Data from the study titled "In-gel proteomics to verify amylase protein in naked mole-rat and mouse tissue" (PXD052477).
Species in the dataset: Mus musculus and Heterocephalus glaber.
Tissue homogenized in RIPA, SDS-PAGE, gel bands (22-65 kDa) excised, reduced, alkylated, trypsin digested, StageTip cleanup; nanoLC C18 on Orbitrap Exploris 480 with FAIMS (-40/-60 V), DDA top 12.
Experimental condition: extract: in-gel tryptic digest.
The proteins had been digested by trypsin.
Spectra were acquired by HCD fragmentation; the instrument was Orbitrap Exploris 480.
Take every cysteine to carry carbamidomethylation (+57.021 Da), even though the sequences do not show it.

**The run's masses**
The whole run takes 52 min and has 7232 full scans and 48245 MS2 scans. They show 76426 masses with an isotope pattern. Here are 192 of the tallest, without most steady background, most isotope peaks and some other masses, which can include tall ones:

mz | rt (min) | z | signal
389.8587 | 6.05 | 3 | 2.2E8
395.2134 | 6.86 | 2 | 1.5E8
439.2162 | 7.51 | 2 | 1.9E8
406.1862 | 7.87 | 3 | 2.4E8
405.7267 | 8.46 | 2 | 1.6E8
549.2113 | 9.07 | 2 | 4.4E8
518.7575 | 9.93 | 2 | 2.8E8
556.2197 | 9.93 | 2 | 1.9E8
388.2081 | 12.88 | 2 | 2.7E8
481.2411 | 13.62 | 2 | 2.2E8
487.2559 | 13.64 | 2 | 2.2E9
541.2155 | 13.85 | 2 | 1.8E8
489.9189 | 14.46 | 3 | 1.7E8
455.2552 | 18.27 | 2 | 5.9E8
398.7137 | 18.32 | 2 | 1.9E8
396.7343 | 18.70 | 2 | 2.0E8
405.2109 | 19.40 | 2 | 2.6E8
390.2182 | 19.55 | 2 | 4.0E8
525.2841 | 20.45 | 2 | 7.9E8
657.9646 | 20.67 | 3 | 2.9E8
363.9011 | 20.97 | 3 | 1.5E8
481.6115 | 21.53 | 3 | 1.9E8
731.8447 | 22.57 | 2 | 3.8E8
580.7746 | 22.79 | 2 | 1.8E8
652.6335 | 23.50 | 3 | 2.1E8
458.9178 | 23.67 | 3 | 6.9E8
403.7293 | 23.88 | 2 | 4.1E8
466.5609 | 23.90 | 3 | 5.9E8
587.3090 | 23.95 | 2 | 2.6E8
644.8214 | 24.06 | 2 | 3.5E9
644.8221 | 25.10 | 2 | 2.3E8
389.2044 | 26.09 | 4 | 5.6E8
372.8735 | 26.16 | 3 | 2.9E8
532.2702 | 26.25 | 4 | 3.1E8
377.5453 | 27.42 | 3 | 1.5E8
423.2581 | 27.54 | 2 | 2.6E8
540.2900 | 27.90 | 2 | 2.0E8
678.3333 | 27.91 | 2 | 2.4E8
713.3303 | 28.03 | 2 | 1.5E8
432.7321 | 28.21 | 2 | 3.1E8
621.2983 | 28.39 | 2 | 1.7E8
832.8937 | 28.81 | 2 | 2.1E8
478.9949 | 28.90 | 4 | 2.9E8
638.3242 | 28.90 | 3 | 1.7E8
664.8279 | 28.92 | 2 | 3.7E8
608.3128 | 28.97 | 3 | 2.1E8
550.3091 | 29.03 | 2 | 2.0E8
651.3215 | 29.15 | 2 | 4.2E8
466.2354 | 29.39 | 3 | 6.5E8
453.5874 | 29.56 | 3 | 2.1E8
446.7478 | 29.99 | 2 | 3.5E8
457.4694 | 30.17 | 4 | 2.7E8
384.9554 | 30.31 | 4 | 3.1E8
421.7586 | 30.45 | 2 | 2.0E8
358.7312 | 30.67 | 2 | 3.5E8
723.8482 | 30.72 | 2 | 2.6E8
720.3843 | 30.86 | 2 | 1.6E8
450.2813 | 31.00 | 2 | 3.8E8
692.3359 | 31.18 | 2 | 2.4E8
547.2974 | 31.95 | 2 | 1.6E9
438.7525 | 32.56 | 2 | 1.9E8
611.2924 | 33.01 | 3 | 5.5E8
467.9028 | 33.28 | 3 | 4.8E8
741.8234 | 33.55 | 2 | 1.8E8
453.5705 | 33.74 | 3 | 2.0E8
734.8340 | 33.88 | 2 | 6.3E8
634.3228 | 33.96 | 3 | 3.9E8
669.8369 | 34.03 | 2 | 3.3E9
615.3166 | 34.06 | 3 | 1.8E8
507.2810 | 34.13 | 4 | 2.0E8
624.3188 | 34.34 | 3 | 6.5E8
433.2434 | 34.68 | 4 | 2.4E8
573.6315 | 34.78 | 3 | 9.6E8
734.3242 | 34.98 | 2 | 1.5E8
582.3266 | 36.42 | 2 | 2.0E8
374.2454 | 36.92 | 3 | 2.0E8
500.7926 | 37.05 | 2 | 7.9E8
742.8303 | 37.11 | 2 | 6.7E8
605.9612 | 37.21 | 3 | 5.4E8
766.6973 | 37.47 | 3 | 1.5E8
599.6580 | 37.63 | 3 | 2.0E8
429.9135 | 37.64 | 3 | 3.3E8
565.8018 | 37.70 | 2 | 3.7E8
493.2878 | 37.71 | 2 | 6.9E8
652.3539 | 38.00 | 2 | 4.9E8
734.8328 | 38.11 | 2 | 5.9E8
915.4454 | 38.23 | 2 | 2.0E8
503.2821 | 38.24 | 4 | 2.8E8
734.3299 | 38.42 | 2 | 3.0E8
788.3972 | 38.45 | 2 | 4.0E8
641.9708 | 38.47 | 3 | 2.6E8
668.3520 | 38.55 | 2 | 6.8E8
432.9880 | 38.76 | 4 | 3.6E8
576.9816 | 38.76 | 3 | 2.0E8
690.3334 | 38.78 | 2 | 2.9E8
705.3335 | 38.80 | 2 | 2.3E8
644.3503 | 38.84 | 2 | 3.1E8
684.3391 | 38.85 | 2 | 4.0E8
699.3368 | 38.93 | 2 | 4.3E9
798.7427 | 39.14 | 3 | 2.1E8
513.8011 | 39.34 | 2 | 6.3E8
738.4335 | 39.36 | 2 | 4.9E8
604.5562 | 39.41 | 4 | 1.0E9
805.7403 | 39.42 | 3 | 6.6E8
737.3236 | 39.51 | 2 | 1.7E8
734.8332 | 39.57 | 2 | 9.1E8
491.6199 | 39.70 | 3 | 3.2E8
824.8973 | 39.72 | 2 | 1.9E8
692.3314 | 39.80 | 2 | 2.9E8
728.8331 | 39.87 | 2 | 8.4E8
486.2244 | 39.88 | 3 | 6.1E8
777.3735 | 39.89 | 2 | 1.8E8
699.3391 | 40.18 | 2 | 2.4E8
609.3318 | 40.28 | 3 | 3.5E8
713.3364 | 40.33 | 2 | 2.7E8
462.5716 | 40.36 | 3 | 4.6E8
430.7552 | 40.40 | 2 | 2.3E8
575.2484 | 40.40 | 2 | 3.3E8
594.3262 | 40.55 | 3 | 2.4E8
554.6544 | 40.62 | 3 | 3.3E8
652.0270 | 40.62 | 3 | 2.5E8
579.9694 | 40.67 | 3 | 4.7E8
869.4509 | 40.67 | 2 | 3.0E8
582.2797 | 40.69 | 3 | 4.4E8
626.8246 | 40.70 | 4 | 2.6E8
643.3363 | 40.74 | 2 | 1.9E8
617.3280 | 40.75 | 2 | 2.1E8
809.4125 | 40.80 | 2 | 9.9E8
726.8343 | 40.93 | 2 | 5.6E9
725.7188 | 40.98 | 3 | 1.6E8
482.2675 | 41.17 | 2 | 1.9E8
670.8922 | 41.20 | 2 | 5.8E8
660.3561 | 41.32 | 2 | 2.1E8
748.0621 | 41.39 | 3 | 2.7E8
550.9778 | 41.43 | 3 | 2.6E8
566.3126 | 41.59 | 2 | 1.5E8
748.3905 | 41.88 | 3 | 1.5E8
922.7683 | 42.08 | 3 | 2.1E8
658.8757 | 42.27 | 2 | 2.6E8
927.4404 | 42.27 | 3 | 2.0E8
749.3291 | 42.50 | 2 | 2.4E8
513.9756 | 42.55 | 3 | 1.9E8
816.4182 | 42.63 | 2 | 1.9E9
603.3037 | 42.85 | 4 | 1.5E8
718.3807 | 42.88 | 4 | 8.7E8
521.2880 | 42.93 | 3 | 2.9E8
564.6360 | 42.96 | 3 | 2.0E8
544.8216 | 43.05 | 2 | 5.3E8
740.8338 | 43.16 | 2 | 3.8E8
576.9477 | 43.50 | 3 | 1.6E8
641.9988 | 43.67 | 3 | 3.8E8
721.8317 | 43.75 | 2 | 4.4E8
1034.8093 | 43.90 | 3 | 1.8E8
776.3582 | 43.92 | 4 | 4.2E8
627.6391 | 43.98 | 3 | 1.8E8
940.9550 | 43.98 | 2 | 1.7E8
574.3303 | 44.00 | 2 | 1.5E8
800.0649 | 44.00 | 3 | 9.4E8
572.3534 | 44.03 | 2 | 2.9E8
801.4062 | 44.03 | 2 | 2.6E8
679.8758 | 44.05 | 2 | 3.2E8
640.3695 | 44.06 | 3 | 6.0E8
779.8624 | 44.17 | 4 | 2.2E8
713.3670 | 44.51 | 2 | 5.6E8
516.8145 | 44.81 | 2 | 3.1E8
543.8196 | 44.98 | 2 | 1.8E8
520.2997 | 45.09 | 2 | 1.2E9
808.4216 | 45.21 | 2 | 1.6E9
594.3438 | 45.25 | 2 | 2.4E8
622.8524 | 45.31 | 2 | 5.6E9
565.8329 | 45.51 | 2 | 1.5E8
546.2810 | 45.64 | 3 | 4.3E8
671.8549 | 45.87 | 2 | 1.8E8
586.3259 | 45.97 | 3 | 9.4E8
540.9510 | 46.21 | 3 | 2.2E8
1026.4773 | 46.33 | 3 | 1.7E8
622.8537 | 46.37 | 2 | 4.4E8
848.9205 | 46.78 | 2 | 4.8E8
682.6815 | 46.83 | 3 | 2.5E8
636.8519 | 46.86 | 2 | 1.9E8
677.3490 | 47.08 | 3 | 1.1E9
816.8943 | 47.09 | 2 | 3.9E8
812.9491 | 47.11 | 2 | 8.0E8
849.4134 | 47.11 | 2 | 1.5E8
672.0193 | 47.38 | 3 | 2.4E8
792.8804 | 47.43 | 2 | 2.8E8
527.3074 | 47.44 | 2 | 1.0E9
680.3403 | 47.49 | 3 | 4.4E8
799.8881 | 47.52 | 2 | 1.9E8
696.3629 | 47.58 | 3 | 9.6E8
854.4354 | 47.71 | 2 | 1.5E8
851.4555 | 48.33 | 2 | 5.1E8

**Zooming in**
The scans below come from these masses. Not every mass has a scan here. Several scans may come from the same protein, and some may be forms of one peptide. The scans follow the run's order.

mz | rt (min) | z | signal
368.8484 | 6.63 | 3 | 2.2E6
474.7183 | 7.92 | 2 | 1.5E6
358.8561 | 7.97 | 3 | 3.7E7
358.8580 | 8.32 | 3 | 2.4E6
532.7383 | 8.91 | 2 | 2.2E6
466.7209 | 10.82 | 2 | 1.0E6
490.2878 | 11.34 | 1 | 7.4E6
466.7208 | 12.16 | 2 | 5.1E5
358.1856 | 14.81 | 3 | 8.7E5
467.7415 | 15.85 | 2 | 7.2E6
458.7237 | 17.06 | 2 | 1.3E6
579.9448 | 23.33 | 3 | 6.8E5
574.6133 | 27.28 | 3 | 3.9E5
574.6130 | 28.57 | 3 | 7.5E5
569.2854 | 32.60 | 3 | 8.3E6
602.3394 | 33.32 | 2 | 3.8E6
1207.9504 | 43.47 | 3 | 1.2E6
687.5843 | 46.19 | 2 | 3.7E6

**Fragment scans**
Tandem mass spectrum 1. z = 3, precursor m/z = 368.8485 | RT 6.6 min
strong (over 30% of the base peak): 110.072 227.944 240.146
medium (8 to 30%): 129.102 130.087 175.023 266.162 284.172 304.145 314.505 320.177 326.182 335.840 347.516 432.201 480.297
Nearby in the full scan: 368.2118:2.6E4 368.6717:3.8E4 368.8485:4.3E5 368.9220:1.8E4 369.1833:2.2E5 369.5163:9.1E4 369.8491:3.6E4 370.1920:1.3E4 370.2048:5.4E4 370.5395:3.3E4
Peptide candidates: {"RM[Oxidation]QEM[Oxidation]LHK": "very likely, 90%"}
Fragment assignments: {"284.172": "y2", "304.145": "b2", "432.201": "b3", "129.102": "y1-18", "130.087": "y1-17", "266.162": "y2-18", "240.146": "b2-64", "347.516": "p-64^3+", "110.072": "imm(H)"}

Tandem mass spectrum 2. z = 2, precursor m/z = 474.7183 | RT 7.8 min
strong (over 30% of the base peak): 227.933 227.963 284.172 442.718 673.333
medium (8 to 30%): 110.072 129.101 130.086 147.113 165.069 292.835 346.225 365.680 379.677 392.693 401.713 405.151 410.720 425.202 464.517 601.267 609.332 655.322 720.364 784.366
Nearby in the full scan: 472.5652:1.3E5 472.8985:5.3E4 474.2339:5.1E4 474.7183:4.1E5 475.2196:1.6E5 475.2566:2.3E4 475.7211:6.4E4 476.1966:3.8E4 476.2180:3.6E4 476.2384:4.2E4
Peptide candidates: {"M[Oxidation]QEM[Oxidation]LHK": "near certain, 99%"}
Fragment assignments: {"147.113": "y1", "284.172": "y2", "673.333": "y5", "405.151": "b3", "129.101": "y1-18", "130.086": "y1-17", "609.332": "y5-64", "655.322": "y5-18", "784.366": "y6-17", "392.693": "y6-17^2+", "601.267": "b5-64", "442.718": "p-64^2+", "110.072": "imm(H)"}

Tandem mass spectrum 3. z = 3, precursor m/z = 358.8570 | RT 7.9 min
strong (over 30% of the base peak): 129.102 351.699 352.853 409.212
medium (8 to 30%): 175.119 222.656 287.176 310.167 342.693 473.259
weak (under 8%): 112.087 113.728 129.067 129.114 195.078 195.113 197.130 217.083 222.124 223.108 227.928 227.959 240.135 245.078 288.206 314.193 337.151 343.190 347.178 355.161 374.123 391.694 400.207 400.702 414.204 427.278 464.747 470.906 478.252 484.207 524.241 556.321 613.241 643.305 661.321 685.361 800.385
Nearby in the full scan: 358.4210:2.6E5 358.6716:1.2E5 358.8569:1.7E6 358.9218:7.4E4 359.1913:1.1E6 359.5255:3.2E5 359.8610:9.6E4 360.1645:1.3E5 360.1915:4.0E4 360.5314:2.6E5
Peptide candidates: {"EKDEELRR": "near certain, 99%"}
Fragment assignments: {"175.119": "y1", "222.656": "y3^2+", "287.176": "y4^2+", "351.699": "y5^2+", "409.212": "y6^2+", "473.259": "y7^2+", "314.193": "y2-17", "427.278": "y3-17", "556.321": "y4-17", "685.361": "y5-17", "342.693": "y5-18^2+", "800.385": "y6-17", "400.207": "y6-18^2+", "400.702": "y6-17^2+", "464.747": "y7-17^2+", "240.135": "b2-18", "355.161": "b3-18", "484.207": "b4-18", "613.241": "b5-18", "352.853": "p-18^3+", "217.083": "int(DE-28)", "245.078": "int(DE)", "374.123": "int(DEE)", "112.087": "imm(R-17)", "129.114": "imm(R)"}

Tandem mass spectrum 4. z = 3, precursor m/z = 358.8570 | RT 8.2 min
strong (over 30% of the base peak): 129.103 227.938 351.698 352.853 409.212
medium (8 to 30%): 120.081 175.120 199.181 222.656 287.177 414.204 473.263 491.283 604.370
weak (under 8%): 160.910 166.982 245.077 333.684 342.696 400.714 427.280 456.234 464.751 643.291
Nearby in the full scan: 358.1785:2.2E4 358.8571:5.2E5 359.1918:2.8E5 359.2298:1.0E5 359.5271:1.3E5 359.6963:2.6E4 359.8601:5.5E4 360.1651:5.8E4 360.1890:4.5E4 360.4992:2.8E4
Same precursor as scan 3 and at about the same time. The peaks in common include scan 3's y1, y3^2+, y4^2+, y5^2+, y6^2+ and y7^2+.
Peptide candidates: {"EKDEELRR": "near certain, 99%"}
Fragment assignments: {"175.120": "y1", "222.656": "y3^2+", "287.177": "y4^2+", "351.698": "y5^2+", "409.212": "y6^2+", "473.263": "y7^2+", "427.280": "y3-17", "342.696": "y5-18^2+", "464.751": "y7-17^2+", "352.853": "p-18^3+", "245.077": "int(DE)"}

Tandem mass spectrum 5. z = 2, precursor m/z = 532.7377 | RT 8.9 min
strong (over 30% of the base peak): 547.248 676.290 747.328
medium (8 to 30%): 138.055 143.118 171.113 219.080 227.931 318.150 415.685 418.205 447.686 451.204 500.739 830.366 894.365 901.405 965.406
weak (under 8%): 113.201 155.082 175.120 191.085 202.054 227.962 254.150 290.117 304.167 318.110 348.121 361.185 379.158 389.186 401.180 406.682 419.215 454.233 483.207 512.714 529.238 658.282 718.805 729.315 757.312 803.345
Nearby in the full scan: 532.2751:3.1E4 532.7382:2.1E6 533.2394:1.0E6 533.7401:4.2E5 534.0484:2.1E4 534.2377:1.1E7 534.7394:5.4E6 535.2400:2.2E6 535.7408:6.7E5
Peptide candidates: {"VAM[Oxidation]AEEGGER": "near certain, 99%"}
Fragment assignments: {"175.120": "y1", "304.167": "y2", "361.185": "y3", "418.205": "y4", "547.248": "y5", "676.290": "y6", "747.328": "y7", "894.365": "y8", "447.686": "y8^2+", "965.406": "y9", "483.207": "y9^2+", "171.113": "b2", "318.150": "b3", "389.186": "b4", "401.180": "y4-17", "529.238": "y5-18", "658.282": "y6-18", "729.315": "y7-18", "830.366": "y8-64", "415.685": "y8-64^2+", "901.405": "y9-64", "451.204": "y9-64^2+", "254.150": "b3-64", "454.233": "b5-64", "143.118": "a2", "500.739": "p-64^2+", "191.085": "int(AM[Oxidation]-28)", "219.080": "int(AM[Oxidation])", "290.117": "int(AM[Oxidation]A)", "348.121": "int(M[Oxidation]AE)"}

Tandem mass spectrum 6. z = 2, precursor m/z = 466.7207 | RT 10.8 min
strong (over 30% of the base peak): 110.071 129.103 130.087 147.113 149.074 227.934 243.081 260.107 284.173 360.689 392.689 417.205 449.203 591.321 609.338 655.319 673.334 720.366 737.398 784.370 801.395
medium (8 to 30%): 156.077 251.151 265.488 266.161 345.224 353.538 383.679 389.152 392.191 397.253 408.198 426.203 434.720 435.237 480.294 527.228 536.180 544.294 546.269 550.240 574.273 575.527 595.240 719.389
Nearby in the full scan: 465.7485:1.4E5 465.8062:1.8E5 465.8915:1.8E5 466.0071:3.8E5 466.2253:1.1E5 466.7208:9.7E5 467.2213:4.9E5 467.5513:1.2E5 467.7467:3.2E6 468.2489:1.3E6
Against scan 2, the neutral mass is about 16.00 Da lighter. The peaks in common include scan 2's y1, y2 and y5. Shifted by that mass: scan 2's b3 to 389.152.
Peptide candidates: {"MQEM[Oxidation]LHK": "near certain, 99%"}
Fragment assignments: {"147.113": "y1", "284.173": "y2", "397.253": "y3", "544.294": "y4", "673.334": "y5", "801.395": "y6", "260.107": "b2", "389.152": "b3", "536.180": "b4", "129.103": "y1-18", "130.087": "y1-17", "266.161": "y2-18", "480.294": "y4-64", "609.338": "y5-64", "655.319": "y5-18", "737.398": "y6-64", "784.370": "y6-17", "392.191": "y6-18^2+", "392.689": "y6-17^2+", "243.081": "b2-17", "434.720": "p-64^2+", "251.151": "int(LH)", "527.228": "int(EM[Oxidation]LH)", "110.071": "imm(H)"}

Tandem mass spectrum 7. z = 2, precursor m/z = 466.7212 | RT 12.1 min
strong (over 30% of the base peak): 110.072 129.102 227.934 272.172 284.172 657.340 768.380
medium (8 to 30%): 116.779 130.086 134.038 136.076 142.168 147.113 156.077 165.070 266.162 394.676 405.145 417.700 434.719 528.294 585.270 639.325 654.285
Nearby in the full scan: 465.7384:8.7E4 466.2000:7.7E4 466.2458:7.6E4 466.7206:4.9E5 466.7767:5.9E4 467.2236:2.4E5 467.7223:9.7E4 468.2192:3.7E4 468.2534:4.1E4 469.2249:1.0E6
Relative to scan 2, this peptide measures about 15.99 Da lighter. The peaks in common include scan 2's b3, y1 and y2. Moved by the same mass: that scan's y5 to 657.340.
Peptide candidates: {"M[Oxidation]QEMLHK": "near certain, 99%"}
Fragment assignments: {"147.113": "y1", "284.172": "y2", "528.294": "y4", "657.340": "y5", "405.145": "b3", "129.102": "y1-18", "130.086": "y1-17", "266.162": "y2-18", "639.325": "y5-18", "585.270": "b5-64", "434.719": "p-64^2+", "110.072": "imm(H)"}

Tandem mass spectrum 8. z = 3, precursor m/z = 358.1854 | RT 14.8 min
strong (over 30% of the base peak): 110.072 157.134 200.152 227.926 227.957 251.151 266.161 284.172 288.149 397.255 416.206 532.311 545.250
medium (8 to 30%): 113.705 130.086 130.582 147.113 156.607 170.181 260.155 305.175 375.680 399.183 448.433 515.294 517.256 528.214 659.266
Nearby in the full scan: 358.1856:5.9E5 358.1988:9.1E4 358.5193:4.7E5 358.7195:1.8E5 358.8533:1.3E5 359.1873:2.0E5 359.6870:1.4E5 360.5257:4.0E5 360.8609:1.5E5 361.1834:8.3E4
Compared with scan 7, the neutral mass is about 140.11 Da heavier. The peaks in common include scan 7's y1 and y2. Shifted by that mass: scan 7's b3 to 545.250 (b4 here).
Peptide candidates: {"RMQEMLHK": "near certain, 99%"}
Fragment assignments: {"147.113": "y1", "284.172": "y2", "397.255": "y3", "288.149": "b2", "416.206": "b3", "545.250": "b4", "130.086": "y1-17", "266.161": "y2-18", "399.183": "b3-17", "659.266": "b5-17", "260.155": "a2", "517.256": "a4", "251.151": "int(LH)", "110.072": "imm(H)"}

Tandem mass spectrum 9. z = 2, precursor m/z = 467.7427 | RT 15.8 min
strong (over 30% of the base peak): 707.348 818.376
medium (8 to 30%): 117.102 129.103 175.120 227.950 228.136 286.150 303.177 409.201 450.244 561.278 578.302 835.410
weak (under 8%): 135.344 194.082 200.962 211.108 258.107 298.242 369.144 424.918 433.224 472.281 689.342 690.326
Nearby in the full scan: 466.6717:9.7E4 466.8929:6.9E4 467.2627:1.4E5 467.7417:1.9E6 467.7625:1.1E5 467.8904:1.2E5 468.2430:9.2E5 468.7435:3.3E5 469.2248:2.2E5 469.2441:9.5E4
Peptide candidates: {"VQEQFQR": "near certain, 99%"}
Fragment assignments: {"175.120": "y1", "303.177": "y2", "450.244": "y3", "578.302": "y4", "707.348": "y5", "835.410": "y6", "228.136": "b2", "286.150": "y2-17", "433.224": "y3-17", "561.278": "y4-17", "689.342": "y5-18", "690.326": "y5-17", "818.376": "y6-17", "409.201": "y6-18^2+", "211.108": "b2-17", "258.107": "int(QE)"}

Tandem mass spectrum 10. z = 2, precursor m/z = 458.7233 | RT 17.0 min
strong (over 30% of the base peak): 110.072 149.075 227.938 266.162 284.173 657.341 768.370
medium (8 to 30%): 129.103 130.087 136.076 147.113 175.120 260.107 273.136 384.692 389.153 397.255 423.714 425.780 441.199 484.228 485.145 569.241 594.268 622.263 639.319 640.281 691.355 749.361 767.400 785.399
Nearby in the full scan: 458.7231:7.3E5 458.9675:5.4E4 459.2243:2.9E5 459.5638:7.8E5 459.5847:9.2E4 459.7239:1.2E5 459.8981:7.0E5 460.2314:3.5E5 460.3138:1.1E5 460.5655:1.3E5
Compared with scan 6, the neutral mass is about 15.99 Da lighter. Shared peaks include that scan's b2, b3, y1, y2 and y3. Shifted by that mass: that scan's y5 to 657.341, y6 to 785.399.
Peptide candidates: {"MQEMLHK": "near certain, 99%"}
Fragment assignments: {"147.113": "y1", "284.173": "y2", "397.255": "y3", "657.341": "y5", "785.399": "y6", "260.107": "b2", "389.153": "b3", "129.103": "y1-18", "130.087": "y1-17", "266.162": "y2-18", "768.370": "y6-17", "384.692": "y6-17^2+", "110.072": "imm(H)"}

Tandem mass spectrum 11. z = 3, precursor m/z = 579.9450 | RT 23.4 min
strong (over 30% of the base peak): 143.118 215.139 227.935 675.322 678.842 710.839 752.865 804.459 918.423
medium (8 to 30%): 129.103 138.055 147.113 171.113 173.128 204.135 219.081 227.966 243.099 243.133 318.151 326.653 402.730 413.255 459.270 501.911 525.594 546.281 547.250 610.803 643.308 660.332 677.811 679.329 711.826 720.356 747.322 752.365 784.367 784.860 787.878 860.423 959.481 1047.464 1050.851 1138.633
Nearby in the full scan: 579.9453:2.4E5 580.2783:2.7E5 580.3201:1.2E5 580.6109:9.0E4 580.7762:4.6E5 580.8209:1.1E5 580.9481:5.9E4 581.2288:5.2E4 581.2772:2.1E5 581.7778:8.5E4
Relative to scan 5, the neutral mass is about 673.35 Da heavier. Shared peaks include that scan's b2 and b3. Moved by the same mass, divided by the ion's charge: scan 5's y8^2+ to 784.367 (y14^2+ here).
Peptide candidates: {"VAM[Oxidation]AEEGGERVLM[Oxidation]EGK": "very likely, 90%"}
Fragment assignments: {"147.113": "y1", "204.135": "y2", "546.281": "y10^2+", "610.803": "y11^2+", "675.322": "y12^2+", "710.839": "y13^2+", "784.367": "y14^2+", "171.113": "b2", "318.151": "b3", "129.103": "y1-18", "678.842": "y13-64^2+", "752.365": "y14-64^2+", "143.118": "a2", "752.865": "y14-64^2+ M+1"}
Likely co-fragmented peptide: IEEELGDEAR (2+, m/z 580.78): b2 243.133, y5 547.250, y6 660.332, y8 918.423, y9 1047.464

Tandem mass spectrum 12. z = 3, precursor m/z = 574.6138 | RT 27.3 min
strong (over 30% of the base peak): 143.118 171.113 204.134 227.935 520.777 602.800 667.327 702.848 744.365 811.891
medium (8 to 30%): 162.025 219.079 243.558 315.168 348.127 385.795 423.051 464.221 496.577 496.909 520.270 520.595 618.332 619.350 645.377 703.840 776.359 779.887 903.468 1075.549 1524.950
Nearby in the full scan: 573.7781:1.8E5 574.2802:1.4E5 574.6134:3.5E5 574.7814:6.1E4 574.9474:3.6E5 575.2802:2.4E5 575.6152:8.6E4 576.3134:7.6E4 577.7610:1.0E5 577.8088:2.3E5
Relative to scan 11, the neutral mass is about 15.99 Da lighter. Shared peaks include that scan's b2 and y2. Shifted by that mass, divided by the ion's charge: scan 11's y11^2+ to 602.800, y12^2+ to 667.327, y13^2+ to 702.848, y14^2+ to 776.359.
Peptide candidates: {"VAM[Oxidation]AEEGGERVLMEGK": "near certain, 99%"}
Fragment assignments: {"204.134": "y2", "464.221": "y4", "1075.549": "y10", "602.800": "y11^2+", "667.327": "y12^2+", "702.848": "y13^2+", "776.359": "y14^2+", "811.891": "y15^2+", "171.113": "b2", "315.168": "y3-18", "744.365": "y14-64^2+", "143.118": "a2", "219.079": "int(AM[Oxidation])"}

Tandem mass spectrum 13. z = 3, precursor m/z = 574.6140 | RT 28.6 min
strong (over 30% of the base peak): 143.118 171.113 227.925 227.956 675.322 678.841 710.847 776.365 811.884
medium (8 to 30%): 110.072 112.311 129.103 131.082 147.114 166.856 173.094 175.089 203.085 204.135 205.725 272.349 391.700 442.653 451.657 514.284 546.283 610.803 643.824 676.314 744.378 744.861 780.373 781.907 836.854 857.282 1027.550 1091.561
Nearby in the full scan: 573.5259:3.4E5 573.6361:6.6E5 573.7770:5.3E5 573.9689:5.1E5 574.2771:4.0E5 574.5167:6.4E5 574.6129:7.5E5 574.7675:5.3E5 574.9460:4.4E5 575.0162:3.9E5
The same precursor as scan 12. A modification may sit on another residue here, which would move the fragments between the two sites. Recurring here: scan 12's b2, y2, y14^2+ and y15^2+.
Peptide candidates: {"VAMAEEGGERVLM[Oxidation]EGK": "near certain, 99%"}
Fragment assignments: {"147.114": "y1", "204.135": "y2", "1091.561": "y10", "546.283": "y10^2+", "610.803": "y11^2+", "675.322": "y12^2+", "710.847": "y13^2+", "776.365": "y14^2+", "811.884": "y15^2+", "171.113": "b2", "129.103": "y1-18", "514.284": "y10-64^2+", "678.841": "y13-64^2+", "143.118": "a2", "175.089": "int(AM-28)", "203.085": "int(AM)"}

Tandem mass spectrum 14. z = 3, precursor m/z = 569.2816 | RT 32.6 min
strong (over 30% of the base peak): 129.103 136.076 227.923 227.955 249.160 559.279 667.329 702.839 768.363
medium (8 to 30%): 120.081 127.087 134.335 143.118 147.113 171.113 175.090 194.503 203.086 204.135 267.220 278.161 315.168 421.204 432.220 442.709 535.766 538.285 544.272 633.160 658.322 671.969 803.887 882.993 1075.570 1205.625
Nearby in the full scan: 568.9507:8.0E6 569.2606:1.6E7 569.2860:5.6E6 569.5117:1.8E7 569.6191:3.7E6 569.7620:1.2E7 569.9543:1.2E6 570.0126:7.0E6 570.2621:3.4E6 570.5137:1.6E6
Compared with scan 12, this peptide measures about 16.00 Da lighter. Recurring here: scan 12's b2, y2, y10 and y12^2+. Shifted by that mass, divided by the ion's charge: that scan's y14^2+ to 768.363, y15^2+ to 803.887.
Peptide candidates: {"VAMAEEGGERVLMEGK": "very likely, 90%"}
Fragment assignments: {"147.113": "y1", "204.135": "y2", "1075.570": "y10", "538.285": "y10^2+", "667.329": "y12^2+", "768.363": "y14^2+", "803.887": "y15^2+", "171.113": "b2", "129.103": "y1-18", "315.168": "y3-18", "658.322": "y12-18^2+", "143.118": "a2"}

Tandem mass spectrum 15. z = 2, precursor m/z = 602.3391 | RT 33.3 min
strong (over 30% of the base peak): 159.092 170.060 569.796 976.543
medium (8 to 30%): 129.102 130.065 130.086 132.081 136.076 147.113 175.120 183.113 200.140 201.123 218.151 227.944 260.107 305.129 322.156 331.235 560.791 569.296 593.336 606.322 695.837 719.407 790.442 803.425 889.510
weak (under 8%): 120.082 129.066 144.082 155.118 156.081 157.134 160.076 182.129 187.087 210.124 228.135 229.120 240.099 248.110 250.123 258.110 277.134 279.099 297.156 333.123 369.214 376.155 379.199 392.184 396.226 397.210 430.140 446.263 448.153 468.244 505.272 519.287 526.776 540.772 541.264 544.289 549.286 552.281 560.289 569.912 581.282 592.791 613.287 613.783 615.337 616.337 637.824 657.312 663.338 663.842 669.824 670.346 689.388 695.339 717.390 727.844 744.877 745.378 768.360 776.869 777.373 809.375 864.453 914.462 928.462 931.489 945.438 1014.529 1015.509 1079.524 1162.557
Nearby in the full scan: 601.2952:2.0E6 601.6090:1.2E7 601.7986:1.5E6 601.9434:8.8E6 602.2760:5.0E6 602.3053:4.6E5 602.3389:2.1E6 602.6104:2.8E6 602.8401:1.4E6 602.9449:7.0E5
Peptide candidates: {"QVSVALSSGSIR": "near certain, 99%"}
Fragment assignments: {"175.120": "y1", "519.287": "y5", "606.322": "y6", "719.407": "y7", "790.442": "y8", "889.510": "y9", "976.543": "y10", "228.135": "b2", "210.124": "b2-18", "297.156": "b3-18", "396.226": "b4-18", "397.210": "b4-17", "468.244": "b5-17", "200.140": "a2", "593.336": "p-18^2+"}
Likely co-fragmented peptide: WYDLM[Oxidation]M[Oxidation]QNKDDLAK (3+, m/z 601.61): y1 147.113, y2 218.151, y3 331.235, y4 446.263, y6 689.388, y7 803.425, y8 931.489

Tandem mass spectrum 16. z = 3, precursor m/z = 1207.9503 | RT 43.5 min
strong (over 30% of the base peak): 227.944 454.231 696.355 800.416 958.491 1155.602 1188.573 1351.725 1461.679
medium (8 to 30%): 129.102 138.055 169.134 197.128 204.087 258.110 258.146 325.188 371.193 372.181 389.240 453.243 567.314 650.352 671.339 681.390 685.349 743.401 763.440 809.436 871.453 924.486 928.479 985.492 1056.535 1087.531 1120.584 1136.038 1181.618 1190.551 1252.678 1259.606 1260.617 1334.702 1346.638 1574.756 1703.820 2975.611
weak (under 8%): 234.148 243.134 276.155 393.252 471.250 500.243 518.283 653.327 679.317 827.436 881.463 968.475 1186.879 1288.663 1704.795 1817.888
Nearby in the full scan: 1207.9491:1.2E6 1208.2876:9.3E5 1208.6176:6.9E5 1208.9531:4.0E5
Peptide candidates: {"AVGTAAAEKEQVPVPVQEIEIDSATESAGPQEIEK as its M+1 isotope": "near certain, 98%"}
Fragment assignments: {"276.155": "y2", "389.240": "y3", "518.283": "y4", "743.401": "y6", "800.416": "y7", "871.453": "y8", "958.491": "y9", "1087.531": "y10", "1188.573": "y11", "1259.606": "y12", "1346.638": "y13", "1461.679": "y14", "1574.756": "y15", "1703.820": "y16", "471.250": "b6", "671.339": "b8", "928.479": "b10", "1056.535": "b11", "1155.602": "b12", "1252.678": "b13", "1351.725": "b14", "1181.618": "b23^2+", "129.102": "y1-18", "258.146": "y2-18", "453.243": "b6-18", "653.327": "b8-18", "1334.702": "b14-17", "169.134": "int(VP-28)", "197.128": "int(VP)", "243.134": "int(EI)", "258.110": "int(EQ)", "325.188": "int(QVP)", "371.193": "int(QEI)", "393.252": "int(VPVP)", "454.231": "int(EQVP)", "567.314": "int(PVQEI)", "650.352": "int(PVPVQE)", "696.355": "int(PVQEIE)", "1260.617": "y12 M+1"}

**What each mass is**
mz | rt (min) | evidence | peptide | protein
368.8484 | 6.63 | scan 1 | RM[Oxidation]QEM[Oxidation]LHK | Septin4
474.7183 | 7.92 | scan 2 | M[Oxidation]QEM[Oxidation]LHK | Septin4
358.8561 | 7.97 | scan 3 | EKDEELRR | Septin4 (or a close relative)
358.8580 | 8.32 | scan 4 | EKDEELRR | Septin4 (or a close relative)
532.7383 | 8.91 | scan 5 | VAM[Oxidation]AEEGGER | NUDCD3
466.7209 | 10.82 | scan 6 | MQEM[Oxidation]LHK | Septin4
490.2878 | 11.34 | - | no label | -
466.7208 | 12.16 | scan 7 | M[Oxidation]QEMLHK | Septin4
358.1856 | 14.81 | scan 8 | RMQEMLHK | Septin4
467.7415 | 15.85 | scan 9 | VQEQFQR | NUDCD3
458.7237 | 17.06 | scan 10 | MQEMLHK | Septin4
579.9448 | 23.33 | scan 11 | VAM[Oxidation]AEEGGERVLM[Oxidation]EGK | NUDCD3
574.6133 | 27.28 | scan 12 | VAM[Oxidation]AEEGGERVLMEGK | NUDCD3
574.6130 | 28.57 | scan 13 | VAMAEEGGERVLM[Oxidation]EGK | NUDCD3
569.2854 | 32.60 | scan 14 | VAMAEEGGERVLMEGK | NUDCD3
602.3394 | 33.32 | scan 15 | QVSVALSSGSIR | NUDCD3
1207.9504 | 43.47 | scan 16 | AVGTAAAEKEQVPVPVQEIEIDSATESAGPQEIEK as its M+1 isotope | NUDCD3
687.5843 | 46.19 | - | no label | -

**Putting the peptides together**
- Scans 1, 2, 3, 4, 6, 7, 8 and 10: 3 peptides of Septin-4 (Septin4, P28661, Mus musculus). These scans cover residues 455-469 of its 478 residues. 1 of the peptides could also come from a close relative.
- Scans 5, 9, 11, 12, 13, 14, 15 and 16: 5 peptides of NudC domain-containing protein 3 (NUDCD3, A0A0P6K726, Heterocephalus glaber). These scans cover residues 130-164, 206-212 and 249-276 of its 396 residues.